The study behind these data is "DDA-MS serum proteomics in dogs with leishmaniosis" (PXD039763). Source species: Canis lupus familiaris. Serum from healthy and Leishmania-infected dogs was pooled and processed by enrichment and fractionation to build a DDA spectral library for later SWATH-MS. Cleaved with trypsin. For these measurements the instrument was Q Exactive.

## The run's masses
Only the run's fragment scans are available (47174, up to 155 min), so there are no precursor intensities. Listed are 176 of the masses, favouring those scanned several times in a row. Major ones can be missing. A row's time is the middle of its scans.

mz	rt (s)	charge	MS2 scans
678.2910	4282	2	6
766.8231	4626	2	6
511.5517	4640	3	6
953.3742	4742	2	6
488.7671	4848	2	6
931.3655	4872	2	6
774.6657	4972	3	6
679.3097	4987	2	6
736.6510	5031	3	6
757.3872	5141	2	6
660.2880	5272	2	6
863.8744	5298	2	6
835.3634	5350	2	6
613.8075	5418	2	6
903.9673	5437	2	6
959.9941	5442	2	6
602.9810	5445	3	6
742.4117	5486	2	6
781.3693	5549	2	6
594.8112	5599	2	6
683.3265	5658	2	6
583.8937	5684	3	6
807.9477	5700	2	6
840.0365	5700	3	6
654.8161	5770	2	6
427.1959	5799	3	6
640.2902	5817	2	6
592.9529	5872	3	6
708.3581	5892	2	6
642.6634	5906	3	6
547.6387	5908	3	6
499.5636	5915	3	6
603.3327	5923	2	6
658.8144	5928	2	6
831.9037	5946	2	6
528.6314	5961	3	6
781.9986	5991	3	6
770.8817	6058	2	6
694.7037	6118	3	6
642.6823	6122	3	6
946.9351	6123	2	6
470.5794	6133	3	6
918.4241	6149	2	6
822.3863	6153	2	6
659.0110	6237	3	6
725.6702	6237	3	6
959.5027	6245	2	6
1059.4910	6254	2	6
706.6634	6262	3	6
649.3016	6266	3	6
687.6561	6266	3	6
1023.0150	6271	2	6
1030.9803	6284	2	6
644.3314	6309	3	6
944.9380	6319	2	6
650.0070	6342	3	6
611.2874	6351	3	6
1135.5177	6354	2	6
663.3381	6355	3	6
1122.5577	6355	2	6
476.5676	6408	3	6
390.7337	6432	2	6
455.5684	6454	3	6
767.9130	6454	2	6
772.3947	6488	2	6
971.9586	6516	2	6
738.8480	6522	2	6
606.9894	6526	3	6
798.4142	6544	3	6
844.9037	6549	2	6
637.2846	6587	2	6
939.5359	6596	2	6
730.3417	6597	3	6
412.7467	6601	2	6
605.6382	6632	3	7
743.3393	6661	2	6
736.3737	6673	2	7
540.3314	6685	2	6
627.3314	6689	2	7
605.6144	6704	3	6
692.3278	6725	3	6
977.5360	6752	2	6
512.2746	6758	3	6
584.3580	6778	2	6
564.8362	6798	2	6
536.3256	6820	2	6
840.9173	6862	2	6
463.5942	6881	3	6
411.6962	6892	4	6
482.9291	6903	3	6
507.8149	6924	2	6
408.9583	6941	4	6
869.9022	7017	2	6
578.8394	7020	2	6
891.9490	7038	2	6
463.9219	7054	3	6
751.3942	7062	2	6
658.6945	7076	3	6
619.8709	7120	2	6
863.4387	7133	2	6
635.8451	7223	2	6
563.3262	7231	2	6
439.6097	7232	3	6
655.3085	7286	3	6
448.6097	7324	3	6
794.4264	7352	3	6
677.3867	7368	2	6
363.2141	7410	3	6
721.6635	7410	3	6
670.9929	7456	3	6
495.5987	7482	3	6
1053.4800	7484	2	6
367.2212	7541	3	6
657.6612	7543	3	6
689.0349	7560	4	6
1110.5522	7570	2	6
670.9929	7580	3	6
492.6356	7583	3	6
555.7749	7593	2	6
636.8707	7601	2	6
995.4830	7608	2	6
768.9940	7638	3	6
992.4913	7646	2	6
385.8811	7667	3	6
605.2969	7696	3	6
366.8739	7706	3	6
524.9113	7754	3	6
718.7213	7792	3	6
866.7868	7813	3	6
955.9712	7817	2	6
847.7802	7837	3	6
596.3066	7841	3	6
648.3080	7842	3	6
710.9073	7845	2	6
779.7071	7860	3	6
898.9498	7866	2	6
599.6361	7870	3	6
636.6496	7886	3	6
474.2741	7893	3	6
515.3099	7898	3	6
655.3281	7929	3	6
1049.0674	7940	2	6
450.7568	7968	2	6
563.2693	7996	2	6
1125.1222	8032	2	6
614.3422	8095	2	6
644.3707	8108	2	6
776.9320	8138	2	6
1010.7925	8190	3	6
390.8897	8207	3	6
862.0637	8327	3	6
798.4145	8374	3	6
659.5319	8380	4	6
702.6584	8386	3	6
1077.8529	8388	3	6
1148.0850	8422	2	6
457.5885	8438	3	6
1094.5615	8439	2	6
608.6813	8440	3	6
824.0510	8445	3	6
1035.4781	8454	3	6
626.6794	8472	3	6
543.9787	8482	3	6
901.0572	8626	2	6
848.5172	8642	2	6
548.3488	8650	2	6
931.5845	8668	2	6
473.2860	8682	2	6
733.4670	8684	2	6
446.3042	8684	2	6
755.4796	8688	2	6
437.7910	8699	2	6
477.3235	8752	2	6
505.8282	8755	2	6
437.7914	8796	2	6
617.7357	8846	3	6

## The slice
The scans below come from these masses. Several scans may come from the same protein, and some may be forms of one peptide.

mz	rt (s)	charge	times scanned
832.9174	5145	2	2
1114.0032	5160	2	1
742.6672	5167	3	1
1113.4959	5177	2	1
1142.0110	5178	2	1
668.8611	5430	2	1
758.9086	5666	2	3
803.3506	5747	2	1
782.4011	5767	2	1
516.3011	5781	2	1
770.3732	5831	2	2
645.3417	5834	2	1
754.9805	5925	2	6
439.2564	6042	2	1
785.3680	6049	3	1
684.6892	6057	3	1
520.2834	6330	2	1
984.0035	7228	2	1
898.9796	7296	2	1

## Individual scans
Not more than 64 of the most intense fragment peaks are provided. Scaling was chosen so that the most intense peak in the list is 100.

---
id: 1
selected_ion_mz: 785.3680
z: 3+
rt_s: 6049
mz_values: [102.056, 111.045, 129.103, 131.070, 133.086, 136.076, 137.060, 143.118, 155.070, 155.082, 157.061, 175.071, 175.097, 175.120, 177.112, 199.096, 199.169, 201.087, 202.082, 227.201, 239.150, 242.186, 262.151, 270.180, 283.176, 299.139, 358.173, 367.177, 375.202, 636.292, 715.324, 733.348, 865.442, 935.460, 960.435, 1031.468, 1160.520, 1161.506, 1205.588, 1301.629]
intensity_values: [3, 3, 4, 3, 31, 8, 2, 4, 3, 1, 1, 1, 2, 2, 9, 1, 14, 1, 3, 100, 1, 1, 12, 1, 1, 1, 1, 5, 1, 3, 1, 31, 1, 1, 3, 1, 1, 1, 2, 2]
Fragment annotation: 175.120 = y_1 +R, 262.151 = y_2 +S, 636.292 = y_6, 733.348 = y_7 +P, 367.177 = y_7^2, 960.435 = b_7, 1031.468 = b_8 +A, 1160.520 = b_9 +E, 715.324 = y_7-H2O, 358.173 = y_7-H2O^2, 102.056 = immonium E, 136.076 = immonium Y
Peptide candidates:
#1 KYVYNYEAESSSSIPGTTDSR (good, 90%)
Source protein: Apolipoprotein B (APOB, A0A8I3S4D1)

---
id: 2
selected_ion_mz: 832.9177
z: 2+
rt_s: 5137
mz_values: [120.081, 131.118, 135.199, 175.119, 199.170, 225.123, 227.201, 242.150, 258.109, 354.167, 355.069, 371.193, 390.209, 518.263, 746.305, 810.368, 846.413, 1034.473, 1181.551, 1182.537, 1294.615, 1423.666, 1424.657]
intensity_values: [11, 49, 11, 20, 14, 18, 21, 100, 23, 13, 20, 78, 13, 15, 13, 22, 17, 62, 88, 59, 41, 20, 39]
Fragment annotation: 175.119 = y_1 +R, 390.209 = y_3 +QS, 518.263 = y_4 +Q, 846.413 = y_7 +AQE, 1034.473 = y_9 +ST, 1181.551 = y_10 +F, 1294.615 = y_11 +I, 1423.666 = y_12 +E, 242.150 = b_2 +LQ, 371.193 = b_3 +E, 225.123 = b_2-NH3, 354.167 = b_3-NH3, 258.109 = int(QE), 120.081 = immonium F
Peptide candidates:
#1 LQEIFSTAQEQQSR (firm, 99%)
Source protein: Apolipoprotein B (APOB, A0A8I3S4D1)

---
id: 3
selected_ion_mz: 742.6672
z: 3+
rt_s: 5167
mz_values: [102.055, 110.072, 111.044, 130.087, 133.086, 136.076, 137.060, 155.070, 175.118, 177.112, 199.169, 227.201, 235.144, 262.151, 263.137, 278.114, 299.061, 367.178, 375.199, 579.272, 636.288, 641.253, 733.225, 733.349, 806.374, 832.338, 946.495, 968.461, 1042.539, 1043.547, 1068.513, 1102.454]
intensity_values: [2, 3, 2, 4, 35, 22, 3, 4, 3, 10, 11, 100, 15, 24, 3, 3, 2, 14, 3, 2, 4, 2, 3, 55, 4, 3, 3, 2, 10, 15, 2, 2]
Compared with scan 1, the neutral mass is about 128.10 Da lighter. The peaks in common include scan 1's y_1, y_2, y_6, y_7 and y_7^2. Moved by the same mass: that scan's b_7 to 832.338 (b_6 here).
Fragment annotation: 175.118 = y_1 +R, 262.151 = y_2 +S, 579.272 = y_5 +TTD, 636.288 = y_6 +G, 733.349 = y_7 +P, 367.178 = y_7^2, 263.137 = b_2 +YV, 832.338 = b_6, 1102.454 = b_9-NH3, 235.144 = a_2, 102.055 = immonium E, 136.076 = immonium Y
Peptide candidates:
#1 YVYNYEAESSSSIPGTTDSR (good, 90%)
Source protein: Apolipoprotein B (APOB, A0A8I3S4D1)

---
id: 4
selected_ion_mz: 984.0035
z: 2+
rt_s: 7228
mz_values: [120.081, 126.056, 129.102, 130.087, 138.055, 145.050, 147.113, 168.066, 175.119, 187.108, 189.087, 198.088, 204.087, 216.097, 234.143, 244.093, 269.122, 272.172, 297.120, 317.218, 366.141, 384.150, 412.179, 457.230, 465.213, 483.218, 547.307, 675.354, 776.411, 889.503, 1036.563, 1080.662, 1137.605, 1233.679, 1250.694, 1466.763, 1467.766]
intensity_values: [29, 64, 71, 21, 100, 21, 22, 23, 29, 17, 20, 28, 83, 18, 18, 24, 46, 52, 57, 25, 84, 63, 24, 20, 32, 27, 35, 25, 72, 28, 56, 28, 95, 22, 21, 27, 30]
Fragment annotation: 147.113 = y_1 +K, 317.218 = y_3 +GL, 547.307 = y_5 +TE, 675.354 = y_6 +Q, 776.411 = y_7 +T, 889.503 = y_8 +I, 1036.563 = y_9 +F, 1137.605 = y_10 +T, 1250.694 = y_11 +L, 1466.763 = y_13 +DT, 244.093 = b_3 +EGG, 129.102 = y_1-H2O, 130.087 = y_1-NH3, 1233.679 = y_11-NH3, 297.120 = b_4-H2O, 384.150 = b_5-H2O, 483.218 = b_6-H2O, 216.097 = a_3, 187.108 = int(SV), 120.081 = immonium F, 1467.766 = y_13 M+1
Peptide candidates:
#1 EGGASVDTLTFITQTEGLK (firm, 99%)
Source protein: Apolipoprotein B (APOB, A0A8I3S4D1)

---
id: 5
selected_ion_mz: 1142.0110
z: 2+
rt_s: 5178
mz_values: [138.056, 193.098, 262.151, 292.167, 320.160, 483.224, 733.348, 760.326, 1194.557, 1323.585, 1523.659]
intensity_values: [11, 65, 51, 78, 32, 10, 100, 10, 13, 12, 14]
Fragment annotation: 262.151 = y_2 +SR, 733.348 = y_7, 1194.557 = y_12, 1323.585 = y_13 +E, 1523.659 = y_15 +EA, 320.160 = b_2 +[+57.0215]-YV, 483.224 = b_3 +Y, 760.326 = b_5 +NY, 193.098 = a_1, 292.167 = a_2
Peptide candidates:
#1 [+57.0215]-YVYNYEAESSSSIPGTTDSR (tentative, 40%)
Source protein: Apolipoprotein B (APOB, A0A8I3S4D1), if the peptide is right

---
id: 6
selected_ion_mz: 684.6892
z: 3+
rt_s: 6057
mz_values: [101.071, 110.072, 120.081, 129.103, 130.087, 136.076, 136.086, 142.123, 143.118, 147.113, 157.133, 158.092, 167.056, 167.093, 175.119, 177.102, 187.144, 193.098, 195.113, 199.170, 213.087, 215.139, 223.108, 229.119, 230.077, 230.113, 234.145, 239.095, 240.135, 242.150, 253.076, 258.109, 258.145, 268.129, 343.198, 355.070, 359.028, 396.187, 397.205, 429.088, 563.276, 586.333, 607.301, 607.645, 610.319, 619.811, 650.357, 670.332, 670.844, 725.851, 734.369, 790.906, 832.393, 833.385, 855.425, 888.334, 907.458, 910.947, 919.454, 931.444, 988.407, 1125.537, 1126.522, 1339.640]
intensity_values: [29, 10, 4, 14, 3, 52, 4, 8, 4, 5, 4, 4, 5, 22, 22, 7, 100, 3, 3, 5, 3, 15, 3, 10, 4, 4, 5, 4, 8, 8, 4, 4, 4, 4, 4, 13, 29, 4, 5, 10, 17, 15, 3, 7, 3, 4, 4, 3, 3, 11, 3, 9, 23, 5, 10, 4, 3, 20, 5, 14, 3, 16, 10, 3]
Fragment annotation: 175.119 = y_1 +R, 832.393 = y_7, 931.444 = y_8 +V, 1125.537 = y_9 +H[+57.0215], 563.276 = y_9^2, 619.811 = y_10^2 +L, 670.332 = y_11^2 +T, 734.369 = y_12^2 +Q, 790.906 = y_13^2 +L, 855.425 = y_14^2 +E, 919.454 = y_15^2 +Q, 215.139 = b_2 +TI, 343.198 = b_3 +Q, 158.092 = y_1-NH3, 725.851 = y_12-NH3^2, 910.947 = y_15-NH3^2, 187.144 = a_2, 230.113 = int(QT), 242.150 = int(IQ), 258.109 = int(QE), 101.071 = immonium Q, 110.072 = immonium H
Peptide candidates:
#1 TIQELQTLH[+57.0215]VSEQNAQR (good, 90%)
Source protein: Apolipoprotein B (APOB, A0A8I3S4D1)

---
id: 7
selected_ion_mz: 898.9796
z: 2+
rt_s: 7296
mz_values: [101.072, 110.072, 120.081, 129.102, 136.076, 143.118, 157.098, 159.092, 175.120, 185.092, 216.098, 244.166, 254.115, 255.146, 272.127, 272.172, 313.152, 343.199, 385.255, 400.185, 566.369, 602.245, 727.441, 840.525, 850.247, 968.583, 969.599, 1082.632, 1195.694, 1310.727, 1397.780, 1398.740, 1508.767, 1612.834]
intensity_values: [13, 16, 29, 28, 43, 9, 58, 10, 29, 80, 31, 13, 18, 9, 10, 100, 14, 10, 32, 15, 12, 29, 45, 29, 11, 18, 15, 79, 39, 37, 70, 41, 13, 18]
Fragment annotation: 175.120 = y_1 +R, 272.172 = y_2 +P, 385.255 = y_3 +L, 727.441 = y_6 +TQL, 840.525 = y_7 +I, 968.583 = y_8 +Q, 1082.632 = y_9 +N, 1195.694 = y_10 +I, 1310.727 = y_11 +D, 1397.780 = y_12 +S, 1612.834 = y_14 +SQ, 185.092 = b_2 +SP, 272.127 = b_3 +S, 400.185 = b_4 +Q, 602.245 = b_6 +SD, 255.146 = y_2-NH3, 254.115 = b_3-H2O, 1508.767 = b_14-NH3, 157.098 = a_2, 216.098 = int(SQ), 313.152 = int(PSQ), 343.199 = int(QIT), 101.072 = immonium Q
Peptide candidates:
#1 SPSQSDINQITQLLPR (firm, 99%)
Source protein: Apolipoprotein B (APOB, A0A8I3S4D1)

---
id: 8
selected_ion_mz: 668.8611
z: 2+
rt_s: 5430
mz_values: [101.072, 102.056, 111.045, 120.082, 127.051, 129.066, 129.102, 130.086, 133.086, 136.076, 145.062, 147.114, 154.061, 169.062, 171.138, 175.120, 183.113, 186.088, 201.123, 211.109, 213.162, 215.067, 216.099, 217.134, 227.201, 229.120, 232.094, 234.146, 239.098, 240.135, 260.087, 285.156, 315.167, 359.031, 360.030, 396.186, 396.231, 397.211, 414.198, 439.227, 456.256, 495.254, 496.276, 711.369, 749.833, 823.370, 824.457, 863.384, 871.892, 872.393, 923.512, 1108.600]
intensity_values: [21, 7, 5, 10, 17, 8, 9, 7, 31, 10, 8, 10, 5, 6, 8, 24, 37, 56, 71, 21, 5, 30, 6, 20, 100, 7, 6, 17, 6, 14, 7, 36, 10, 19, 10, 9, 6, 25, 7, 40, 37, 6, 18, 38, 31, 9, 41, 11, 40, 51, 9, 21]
Fragment annotation: 147.114 = y_1 +K, 234.146 = y_2 +S, 397.211 = y_3 +Y, 496.276 = y_4 +V, 711.369 = y_6 +SQ, 824.457 = y_7 +L, 923.512 = y_8 +V, 1108.600 = y_10 +GQ, 229.120 = b_2 +EV, 414.198 = b_4 +GQ, 129.102 = y_1-H2O, 130.086 = y_1-NH3, 211.109 = b_2-H2O, 396.186 = b_4-H2O, 495.254 = b_5-H2O, 102.056 = a_1, 201.123 = a_2, 285.156 = int(VGQ), 315.167 = int(SQV), 101.072 = immonium Q, 136.076 = immonium Y
Peptide candidates:
#1 EVGQVLSQVYSK (firm, 99%)
Source protein: Apolipoprotein B (APOB, A0A8I3S4D1)

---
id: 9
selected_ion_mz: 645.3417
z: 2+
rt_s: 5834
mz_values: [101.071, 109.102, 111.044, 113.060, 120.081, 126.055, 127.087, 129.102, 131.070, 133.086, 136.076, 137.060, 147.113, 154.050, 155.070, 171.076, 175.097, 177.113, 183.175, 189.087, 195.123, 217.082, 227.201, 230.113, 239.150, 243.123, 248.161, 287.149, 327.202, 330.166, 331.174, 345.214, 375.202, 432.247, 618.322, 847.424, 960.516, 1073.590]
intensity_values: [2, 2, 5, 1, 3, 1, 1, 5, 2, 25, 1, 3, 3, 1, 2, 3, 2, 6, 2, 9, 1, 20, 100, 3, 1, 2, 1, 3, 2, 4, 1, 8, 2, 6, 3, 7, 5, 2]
Fragment annotation: 147.113 = y_1 +K, 248.161 = y_2 +T, 345.214 = y_3 +P, 432.247 = y_4 +S, 618.322 = y_5 +W, 847.424 = y_7 +TQ, 960.516 = y_8 +L, 1073.590 = y_9 +I, 217.082 = b_2 +SE, 330.166 = b_3 +I, 129.102 = y_1-H2O, 327.202 = y_3-H2O, 189.087 = a_2, 101.071 = immonium Q
Peptide candidates:
#1 SEILTQWSPTK (firm, 99%)
Source protein: Apolipoprotein B (APOB, A0A8I3S4D1)

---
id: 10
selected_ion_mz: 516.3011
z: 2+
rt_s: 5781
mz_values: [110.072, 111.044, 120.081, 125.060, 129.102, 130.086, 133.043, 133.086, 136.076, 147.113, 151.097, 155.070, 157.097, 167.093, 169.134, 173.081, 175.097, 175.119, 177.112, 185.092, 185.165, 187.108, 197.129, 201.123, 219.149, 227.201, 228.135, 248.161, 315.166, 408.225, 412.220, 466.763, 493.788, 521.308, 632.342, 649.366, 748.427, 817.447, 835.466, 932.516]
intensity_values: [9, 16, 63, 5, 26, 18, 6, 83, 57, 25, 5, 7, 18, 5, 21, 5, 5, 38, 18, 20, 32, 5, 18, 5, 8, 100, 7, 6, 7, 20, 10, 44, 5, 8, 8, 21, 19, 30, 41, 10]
Fragment annotation: 147.113 = y_1 +K, 408.225 = y_3 +NF, 521.308 = y_4 +I, 649.366 = y_5 +Q, 835.466 = y_7 +SV, 932.516 = y_8 +P, 466.763 = y_8^2, 197.129 = b_2 +VP, 129.102 = y_1-H2O, 130.086 = y_1-NH3, 632.342 = y_5-NH3, 169.134 = a_2, 157.097 = int(PS-CO), 185.092 = int(PS), 187.108 = int(SV), 228.135 = int(VQ), 315.166 = int(SVQ), 412.220 = int(PSVQ), 120.081 = immonium F
Peptide candidates:
#1 VPSVQINFK (firm, 99%)
Source protein: Apolipoprotein B (APOB, A0A8I3S4D1)

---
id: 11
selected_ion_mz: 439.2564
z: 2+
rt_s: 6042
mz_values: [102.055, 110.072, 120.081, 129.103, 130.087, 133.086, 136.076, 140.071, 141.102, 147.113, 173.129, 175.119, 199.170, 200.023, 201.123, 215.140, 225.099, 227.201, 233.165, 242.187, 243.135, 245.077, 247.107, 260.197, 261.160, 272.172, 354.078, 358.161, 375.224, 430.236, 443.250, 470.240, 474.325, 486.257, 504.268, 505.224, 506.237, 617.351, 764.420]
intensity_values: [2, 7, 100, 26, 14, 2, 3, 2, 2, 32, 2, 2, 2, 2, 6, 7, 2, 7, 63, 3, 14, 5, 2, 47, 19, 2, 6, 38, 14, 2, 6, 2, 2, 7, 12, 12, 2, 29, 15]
Fragment annotation: 147.113 = y_1 +K, 260.197 = y_2 +I, 375.224 = y_3 +D, 504.268 = y_4 +E, 617.351 = y_5 +I, 764.420 = y_6 +F, 261.160 = b_2 +LF, 129.103 = y_1-H2O, 130.087 = y_1-NH3, 242.187 = y_2-H2O, 486.257 = y_4-H2O, 233.165 = a_2, 215.140 = int(IE-CO), 243.135 = int(IE), 245.077 = int(ED), 358.161 = int(IED), 102.055 = immonium E, 120.081 = immonium F
Peptide candidates:
#1 LFIEDIK (firm, 99%)
Source protein: Apolipoprotein B (APOB, A0A8I3S4D1)

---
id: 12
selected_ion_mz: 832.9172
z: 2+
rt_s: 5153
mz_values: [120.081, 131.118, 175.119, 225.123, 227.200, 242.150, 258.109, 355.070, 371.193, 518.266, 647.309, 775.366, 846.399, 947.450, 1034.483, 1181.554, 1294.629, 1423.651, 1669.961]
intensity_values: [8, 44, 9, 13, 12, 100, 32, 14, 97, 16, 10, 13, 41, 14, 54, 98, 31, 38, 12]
The same precursor as scan 2 and at about the same time. The peaks in common include scan 2's b_2, b_3, y_1, y_4, y_7, y_9, y_10 and y_11.
Fragment annotation: 175.119 = y_1 +R, 518.266 = y_4 +QQS, 647.309 = y_5 +E, 775.366 = y_6 +Q, 846.399 = y_7 +A, 947.450 = y_8 +T, 1034.483 = y_9 +S, 1181.554 = y_10 +F, 1294.629 = y_11 +I, 242.150 = b_2 +LQ, 371.193 = b_3 +E, 225.123 = b_2-NH3, 258.109 = int(QE), 120.081 = immonium F
Peptide candidates:
#1 LQEIFSTAQEQQSR (firm, 99%)
Source protein: Apolipoprotein B (APOB, A0A8I3S4D1)

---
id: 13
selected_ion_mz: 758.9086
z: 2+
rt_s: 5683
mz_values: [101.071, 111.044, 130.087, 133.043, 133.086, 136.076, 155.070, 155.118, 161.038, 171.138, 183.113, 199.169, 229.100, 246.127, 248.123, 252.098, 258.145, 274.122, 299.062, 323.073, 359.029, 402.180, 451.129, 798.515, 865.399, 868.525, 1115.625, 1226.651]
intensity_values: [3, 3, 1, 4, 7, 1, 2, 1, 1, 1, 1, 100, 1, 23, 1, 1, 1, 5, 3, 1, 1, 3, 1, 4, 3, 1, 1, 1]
Fragment annotation: 798.515 = y_7, 1115.625 = y_10 +STE, 274.122 = b_2 +C[+57.0215]I, 402.180 = b_3 +Q, 130.087 = y_1-NH3, 258.145 = y_2-NH3, 1226.651 = y_11-NH3, 133.043 = a_1, 246.127 = a_2, 101.071 = immonium Q
Peptide candidates:
#1 C[+57.0215]IQSTEPSLLIQK (good, 90%)
Source protein: Apolipoprotein B (APOB, A0A8I3S4D1)

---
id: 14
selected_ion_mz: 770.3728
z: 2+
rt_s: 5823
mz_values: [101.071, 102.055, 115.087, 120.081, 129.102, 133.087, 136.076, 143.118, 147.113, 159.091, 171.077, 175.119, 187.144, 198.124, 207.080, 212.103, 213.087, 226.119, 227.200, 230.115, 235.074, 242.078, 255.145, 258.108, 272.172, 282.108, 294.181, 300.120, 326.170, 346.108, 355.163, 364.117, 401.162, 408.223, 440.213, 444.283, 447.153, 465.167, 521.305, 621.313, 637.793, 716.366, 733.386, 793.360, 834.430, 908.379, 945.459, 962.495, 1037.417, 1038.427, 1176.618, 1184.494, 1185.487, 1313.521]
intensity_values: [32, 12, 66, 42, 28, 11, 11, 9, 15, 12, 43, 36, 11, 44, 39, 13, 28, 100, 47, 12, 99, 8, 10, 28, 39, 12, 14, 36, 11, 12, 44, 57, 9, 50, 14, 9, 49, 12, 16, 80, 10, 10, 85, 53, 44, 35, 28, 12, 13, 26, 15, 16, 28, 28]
Fragment annotation: 147.113 = y_1 +K, 294.181 = y_2 +F, 408.223 = y_3 +N, 521.305 = y_4 +L, 733.386 = y_6 +PD, 834.430 = y_7 +T, 962.495 = y_8 +Q, 1176.618 = y_10 +TI, 235.074 = b_2 +M[+15.9949]S, 364.117 = b_3 +E, 465.167 = b_4 +T, 129.102 = y_1-H2O, 716.366 = y_6-NH3, 945.459 = y_8-NH3, 171.077 = b_2-CH4SO, 300.120 = b_3-CH4SO, 346.108 = b_3-H2O, 447.153 = b_4-H2O, 207.080 = a_2, 326.170 = int(PDL), 440.213 = int(PDLN), 101.071 = immonium Q, 102.055 = immonium E, 120.081 = immonium F
Peptide candidates:
#1 M[+15.9949]SETIQTPDLNFK (firm, 99%)
Source protein: Apolipoprotein B (APOB, A0A8I3S4D1)

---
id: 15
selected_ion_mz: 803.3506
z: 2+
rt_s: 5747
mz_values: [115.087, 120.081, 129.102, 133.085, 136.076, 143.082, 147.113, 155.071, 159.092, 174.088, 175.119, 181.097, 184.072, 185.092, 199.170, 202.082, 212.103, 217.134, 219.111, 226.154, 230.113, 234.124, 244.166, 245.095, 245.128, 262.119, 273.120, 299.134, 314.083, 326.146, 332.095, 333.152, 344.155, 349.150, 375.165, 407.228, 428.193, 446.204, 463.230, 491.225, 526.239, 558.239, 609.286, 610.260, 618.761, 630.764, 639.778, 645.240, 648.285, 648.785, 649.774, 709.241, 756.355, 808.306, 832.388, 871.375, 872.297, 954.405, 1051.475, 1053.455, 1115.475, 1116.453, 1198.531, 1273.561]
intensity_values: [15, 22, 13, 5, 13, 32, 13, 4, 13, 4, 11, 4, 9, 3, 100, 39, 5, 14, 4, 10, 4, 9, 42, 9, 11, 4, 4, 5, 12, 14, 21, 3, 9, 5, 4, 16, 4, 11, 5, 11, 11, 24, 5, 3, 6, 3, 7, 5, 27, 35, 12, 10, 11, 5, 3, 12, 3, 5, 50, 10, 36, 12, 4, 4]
Fragment annotation: 147.113 = y_1 +K, 244.166 = y_2 +P, 407.228 = y_3 +Y, 609.286 = y_5 +SD, 756.355 = y_6 +F, 871.375 = y_7 +D, 1115.475 = y_9 +PM[+15.9949], 558.239 = y_9^2, 143.082 = b_2 +AA, 230.113 = b_3 +S, 344.155 = b_4 +N, 491.225 = b_5 +F, 129.102 = y_1-H2O, 226.154 = y_2-H2O, 1051.475 = y_9-CH4SO, 526.239 = y_9-CH4SO^2, 212.103 = b_3-H2O, 326.146 = b_4-H2O, 115.087 = a_2, 463.230 = a_5, 273.120 = int(ASN), 349.150 = int(SNF), 446.204 = int(SNFP), 120.081 = immonium F, 136.076 = immonium Y
Peptide candidates:
#1 AASNFPM[+15.9949]DFSDYPK (firm, 98%)
Source protein: Apolipoprotein B (APOB, A0A8I3S4D1)

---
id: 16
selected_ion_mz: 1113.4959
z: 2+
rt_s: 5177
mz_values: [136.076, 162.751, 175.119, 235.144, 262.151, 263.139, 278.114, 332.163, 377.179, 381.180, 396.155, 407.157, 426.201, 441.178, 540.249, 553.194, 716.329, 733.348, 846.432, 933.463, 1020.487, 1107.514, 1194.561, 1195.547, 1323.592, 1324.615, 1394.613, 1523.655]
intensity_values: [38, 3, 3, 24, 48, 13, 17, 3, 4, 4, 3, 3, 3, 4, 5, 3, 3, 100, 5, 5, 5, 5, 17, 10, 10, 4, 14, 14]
Same neutral mass as scan 3, at another charge and at about the same time. Shared peaks include scan 3's b_2, y_1, y_2 and y_7.
Fragment annotation: 175.119 = y_1 +R, 262.151 = y_2 +S, 377.179 = y_3 +D, 733.348 = y_7, 846.432 = y_8 +I, 933.463 = y_9 +S, 1020.487 = y_10 +S, 1107.514 = y_11 +S, 1194.561 = y_12 +S, 1323.592 = y_13 +E, 263.139 = b_2 +YV, 426.201 = b_3 +Y, 540.249 = b_4 +N, 716.329 = y_7-NH3, 235.144 = a_2, 278.114 = int(YN), 407.157 = int(NYE), 441.178 = int(YNY), 136.076 = immonium Y
Peptide candidates:
#1 YVYNYEAESSSSIPGTTDSR (firm, 99%)
Source protein: Apolipoprotein B (APOB, A0A8I3S4D1)

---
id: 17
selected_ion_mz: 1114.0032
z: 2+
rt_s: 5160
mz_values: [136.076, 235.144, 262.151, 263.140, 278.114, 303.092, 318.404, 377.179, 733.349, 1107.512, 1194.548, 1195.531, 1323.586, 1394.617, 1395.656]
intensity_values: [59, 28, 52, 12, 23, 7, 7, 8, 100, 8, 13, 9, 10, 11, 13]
Fragment annotation: 262.151 = y_2 +SR, 377.179 = y_3 +D, 733.349 = y_7, 1107.512 = y_11, 1194.548 = y_12 +S, 1323.586 = y_13 +E, 1394.617 = y_14 +A, 263.140 = b_2 +YV, 235.144 = a_2, 278.114 = int(YN), 136.076 = immonium Y
Peptide candidates:
#1 YVYNYEAESSSSIPGTTDSR picked at isotope +1 (good, 90%)
Source protein: Apolipoprotein B (APOB, A0A8I3S4D1)

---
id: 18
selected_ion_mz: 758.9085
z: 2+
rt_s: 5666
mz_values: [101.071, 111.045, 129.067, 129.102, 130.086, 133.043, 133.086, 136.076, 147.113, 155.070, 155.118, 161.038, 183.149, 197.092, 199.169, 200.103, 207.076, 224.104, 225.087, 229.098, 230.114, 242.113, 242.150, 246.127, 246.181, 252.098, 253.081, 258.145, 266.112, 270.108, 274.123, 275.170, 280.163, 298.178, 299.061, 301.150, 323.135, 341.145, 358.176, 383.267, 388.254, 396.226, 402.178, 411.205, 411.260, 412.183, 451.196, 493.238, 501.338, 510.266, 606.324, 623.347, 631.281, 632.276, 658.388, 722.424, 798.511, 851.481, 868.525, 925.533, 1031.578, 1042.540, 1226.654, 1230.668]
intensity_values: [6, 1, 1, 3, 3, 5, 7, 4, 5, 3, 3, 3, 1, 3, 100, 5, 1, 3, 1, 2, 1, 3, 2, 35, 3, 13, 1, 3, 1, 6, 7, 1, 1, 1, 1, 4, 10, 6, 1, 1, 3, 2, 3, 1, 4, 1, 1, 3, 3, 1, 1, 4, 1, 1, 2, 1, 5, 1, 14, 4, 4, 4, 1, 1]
Same precursor as scan 13 and at about the same time. Shared peaks include that scan's b_2, b_3 and y_7.
Fragment annotation: 147.113 = y_1 +K, 275.170 = y_2 +Q, 388.254 = y_3 +I, 501.338 = y_4 +L, 798.511 = y_7 +PSL, 274.123 = b_2 +C[+57.0215]I, 402.178 = b_3 +Q, 129.102 = y_1-H2O, 130.086 = y_1-NH3, 258.145 = y_2-NH3, 1226.654 = y_11-NH3, 133.043 = a_1, 246.127 = a_2, 411.260 = int(PSLL), 101.071 = immonium Q
Peptide candidates:
#1 C[+57.0215]IQSTEPSLLIQK (firm, 99%)
Source protein: Apolipoprotein B (APOB, A0A8I3S4D1)

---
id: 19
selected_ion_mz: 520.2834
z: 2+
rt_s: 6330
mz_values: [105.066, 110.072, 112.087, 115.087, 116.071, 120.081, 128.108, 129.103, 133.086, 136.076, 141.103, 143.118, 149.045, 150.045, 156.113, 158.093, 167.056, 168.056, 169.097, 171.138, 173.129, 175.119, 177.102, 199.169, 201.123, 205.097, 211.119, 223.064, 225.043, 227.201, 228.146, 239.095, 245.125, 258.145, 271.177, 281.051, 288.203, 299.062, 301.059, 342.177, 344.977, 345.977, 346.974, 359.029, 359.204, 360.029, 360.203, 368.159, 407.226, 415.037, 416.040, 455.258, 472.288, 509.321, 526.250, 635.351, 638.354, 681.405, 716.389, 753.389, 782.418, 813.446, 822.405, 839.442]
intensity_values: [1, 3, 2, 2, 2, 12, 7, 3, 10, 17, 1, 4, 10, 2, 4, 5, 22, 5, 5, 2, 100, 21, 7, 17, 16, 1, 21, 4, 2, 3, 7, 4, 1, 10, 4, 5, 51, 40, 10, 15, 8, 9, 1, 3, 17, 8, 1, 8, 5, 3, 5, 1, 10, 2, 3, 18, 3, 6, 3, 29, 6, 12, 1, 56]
Fragment annotation: 175.119 = y_1 +R, 359.204 = y_3 +PS, 472.288 = y_4 +L, 635.351 = y_5 +Y, 782.418 = y_6 +F, 839.442 = y_7 +G, 201.123 = b_2 +SI, 258.145 = b_3 +G, 158.093 = y_1-NH3, 245.125 = y_2-NH3, 342.177 = y_3-NH3, 455.258 = y_4-NH3, 173.129 = a_2, 177.102 = int(GF-CO), 205.097 = int(GF), 368.159 = int(GFY), 112.087 = immonium R-NH3, 120.081 = immonium F, 136.076 = immonium Y
Peptide candidates:
#1 SIGFYLPSR (firm, 99%)
Source protein: Apolipoprotein B (APOB, A0A8I3S4D1)
Another precursor seems to contribute: ARPALEDLR (2+, m/z 520.80): 228.146 = b_2, 288.203 = y_2, 509.321 = b_5, 716.389 = y_6, 753.389 = b_7, 813.446 = y_7

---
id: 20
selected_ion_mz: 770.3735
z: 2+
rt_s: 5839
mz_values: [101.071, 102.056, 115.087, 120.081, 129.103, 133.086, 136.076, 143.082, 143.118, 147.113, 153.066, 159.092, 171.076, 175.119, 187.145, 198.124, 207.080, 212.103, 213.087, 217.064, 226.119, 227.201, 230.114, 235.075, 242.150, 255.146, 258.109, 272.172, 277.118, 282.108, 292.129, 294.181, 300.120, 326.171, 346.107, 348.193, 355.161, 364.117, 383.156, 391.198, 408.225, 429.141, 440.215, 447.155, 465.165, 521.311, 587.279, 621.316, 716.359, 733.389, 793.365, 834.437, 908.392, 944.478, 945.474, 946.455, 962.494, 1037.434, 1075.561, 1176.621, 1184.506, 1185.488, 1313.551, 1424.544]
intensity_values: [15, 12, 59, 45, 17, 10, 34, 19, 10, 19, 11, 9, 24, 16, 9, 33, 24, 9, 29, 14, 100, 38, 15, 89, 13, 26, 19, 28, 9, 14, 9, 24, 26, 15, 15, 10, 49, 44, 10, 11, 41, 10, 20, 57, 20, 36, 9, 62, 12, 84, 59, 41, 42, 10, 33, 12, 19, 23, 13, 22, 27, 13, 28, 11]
The same precursor as scan 14 and at about the same time. Recurring here: scan 14's y_1, y_2, y_3, y_4, y_6, y_7, y_8 and y_10.
Fragment annotation: 147.113 = y_1 +K, 294.181 = y_2 +F, 408.225 = y_3 +N, 521.311 = y_4 +L, 733.389 = y_6 +PD, 834.437 = y_7 +T, 962.494 = y_8 +Q, 1176.621 = y_10 +TI, 235.075 = b_2 +M[+15.9949]S, 364.117 = b_3 +E, 465.165 = b_4 +T, 129.103 = y_1-H2O, 391.198 = y_3-NH3, 716.359 = y_6-NH3, 944.478 = y_8-H2O, 945.474 = y_8-NH3, 171.076 = b_2-CH4SO, 217.064 = b_2-H2O, 300.120 = b_3-CH4SO, 346.107 = b_3-H2O, 447.155 = b_4-H2O, 207.080 = a_2, 212.103 = int(QT-H2O), 213.087 = int(PD), 230.114 = int(QT), 242.150 = int(IQ), 326.171 = int(PDL), 440.215 = int(PDLN), 587.279 = int(PDLNF), 101.071 = immonium Q, 102.056 = immonium E, 120.081 = immonium F
Peptide candidates:
#1 M[+15.9949]SETIQTPDLNFK (firm, 99%)
Source protein: Apolipoprotein B (APOB, A0A8I3S4D1)

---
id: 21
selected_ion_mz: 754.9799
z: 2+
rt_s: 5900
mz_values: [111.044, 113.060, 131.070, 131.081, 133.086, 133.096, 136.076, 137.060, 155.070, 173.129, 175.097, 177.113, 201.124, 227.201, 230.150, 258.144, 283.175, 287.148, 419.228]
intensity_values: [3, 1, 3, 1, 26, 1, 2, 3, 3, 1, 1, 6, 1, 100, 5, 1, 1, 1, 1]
Fragment annotation: nothing assigned
Peptide candidates: no confident match

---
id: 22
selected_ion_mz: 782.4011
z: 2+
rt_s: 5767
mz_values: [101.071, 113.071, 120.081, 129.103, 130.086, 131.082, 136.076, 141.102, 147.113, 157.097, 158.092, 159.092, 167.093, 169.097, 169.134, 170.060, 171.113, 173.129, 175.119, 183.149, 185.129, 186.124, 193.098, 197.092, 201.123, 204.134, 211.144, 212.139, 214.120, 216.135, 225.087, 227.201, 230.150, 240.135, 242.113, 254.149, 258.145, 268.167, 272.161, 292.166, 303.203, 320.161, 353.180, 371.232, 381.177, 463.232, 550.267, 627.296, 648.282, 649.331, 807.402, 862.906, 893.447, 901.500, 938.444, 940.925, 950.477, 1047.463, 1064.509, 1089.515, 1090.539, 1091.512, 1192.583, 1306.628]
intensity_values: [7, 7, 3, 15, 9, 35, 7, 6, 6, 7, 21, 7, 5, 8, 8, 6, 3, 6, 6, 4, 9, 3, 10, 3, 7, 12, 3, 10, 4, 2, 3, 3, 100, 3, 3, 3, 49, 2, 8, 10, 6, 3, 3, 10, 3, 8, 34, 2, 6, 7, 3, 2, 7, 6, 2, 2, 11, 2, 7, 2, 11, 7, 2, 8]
Fragment annotation: nothing assigned
Peptide candidates: unidentified

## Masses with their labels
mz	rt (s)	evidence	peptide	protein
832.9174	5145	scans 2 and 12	LQEIFSTAQEQQSR	APOB
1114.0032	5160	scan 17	YVYNYEAESSSSIPGTTDSR picked at isotope +1	APOB
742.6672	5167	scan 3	YVYNYEAESSSSIPGTTDSR	APOB
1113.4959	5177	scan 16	YVYNYEAESSSSIPGTTDSR	APOB
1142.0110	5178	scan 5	[+57.0215]-YVYNYEAESSSSIPGTTDSR (only a guess)	APOB, if the peptide is right
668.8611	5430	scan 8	EVGQVLSQVYSK	APOB
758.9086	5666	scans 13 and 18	C[+57.0215]IQSTEPSLLIQK	APOB
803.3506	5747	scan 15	AASNFPM[+15.9949]DFSDYPK	APOB
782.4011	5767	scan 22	no label	-
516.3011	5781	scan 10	VPSVQINFK	APOB
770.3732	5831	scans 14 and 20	M[+15.9949]SETIQTPDLNFK	APOB
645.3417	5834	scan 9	SEILTQWSPTK	APOB
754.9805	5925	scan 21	no label	-
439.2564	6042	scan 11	LFIEDIK	APOB
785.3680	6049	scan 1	KYVYNYEAESSSSIPGTTDSR	APOB
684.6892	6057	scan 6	TIQELQTLH[+57.0215]VSEQNAQR	APOB
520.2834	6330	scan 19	SIGFYLPSR	APOB
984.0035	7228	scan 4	EGGASVDTLTFITQTEGLK	APOB
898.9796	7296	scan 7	SPSQSDINQITQLLPR	APOB

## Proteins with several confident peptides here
- Scans 1, 2, 3, 4, 6, 7, 8, 9, 10, 11, 12, 13, 14, 15, 16, 17, 18, 19 and 20: 14 peptides of Apolipoprotein B (APOB, A0A8I3S4D1). These scans cover residues 46-66, 323-339, 421-434, 508-520, 563-578, 1020-1038, 1130-1140, 1184-1197, 1307-1328, 2463-2469, 2621-2629 and 4094-4105 of its 4446 residues. Scan 5 may belong here too.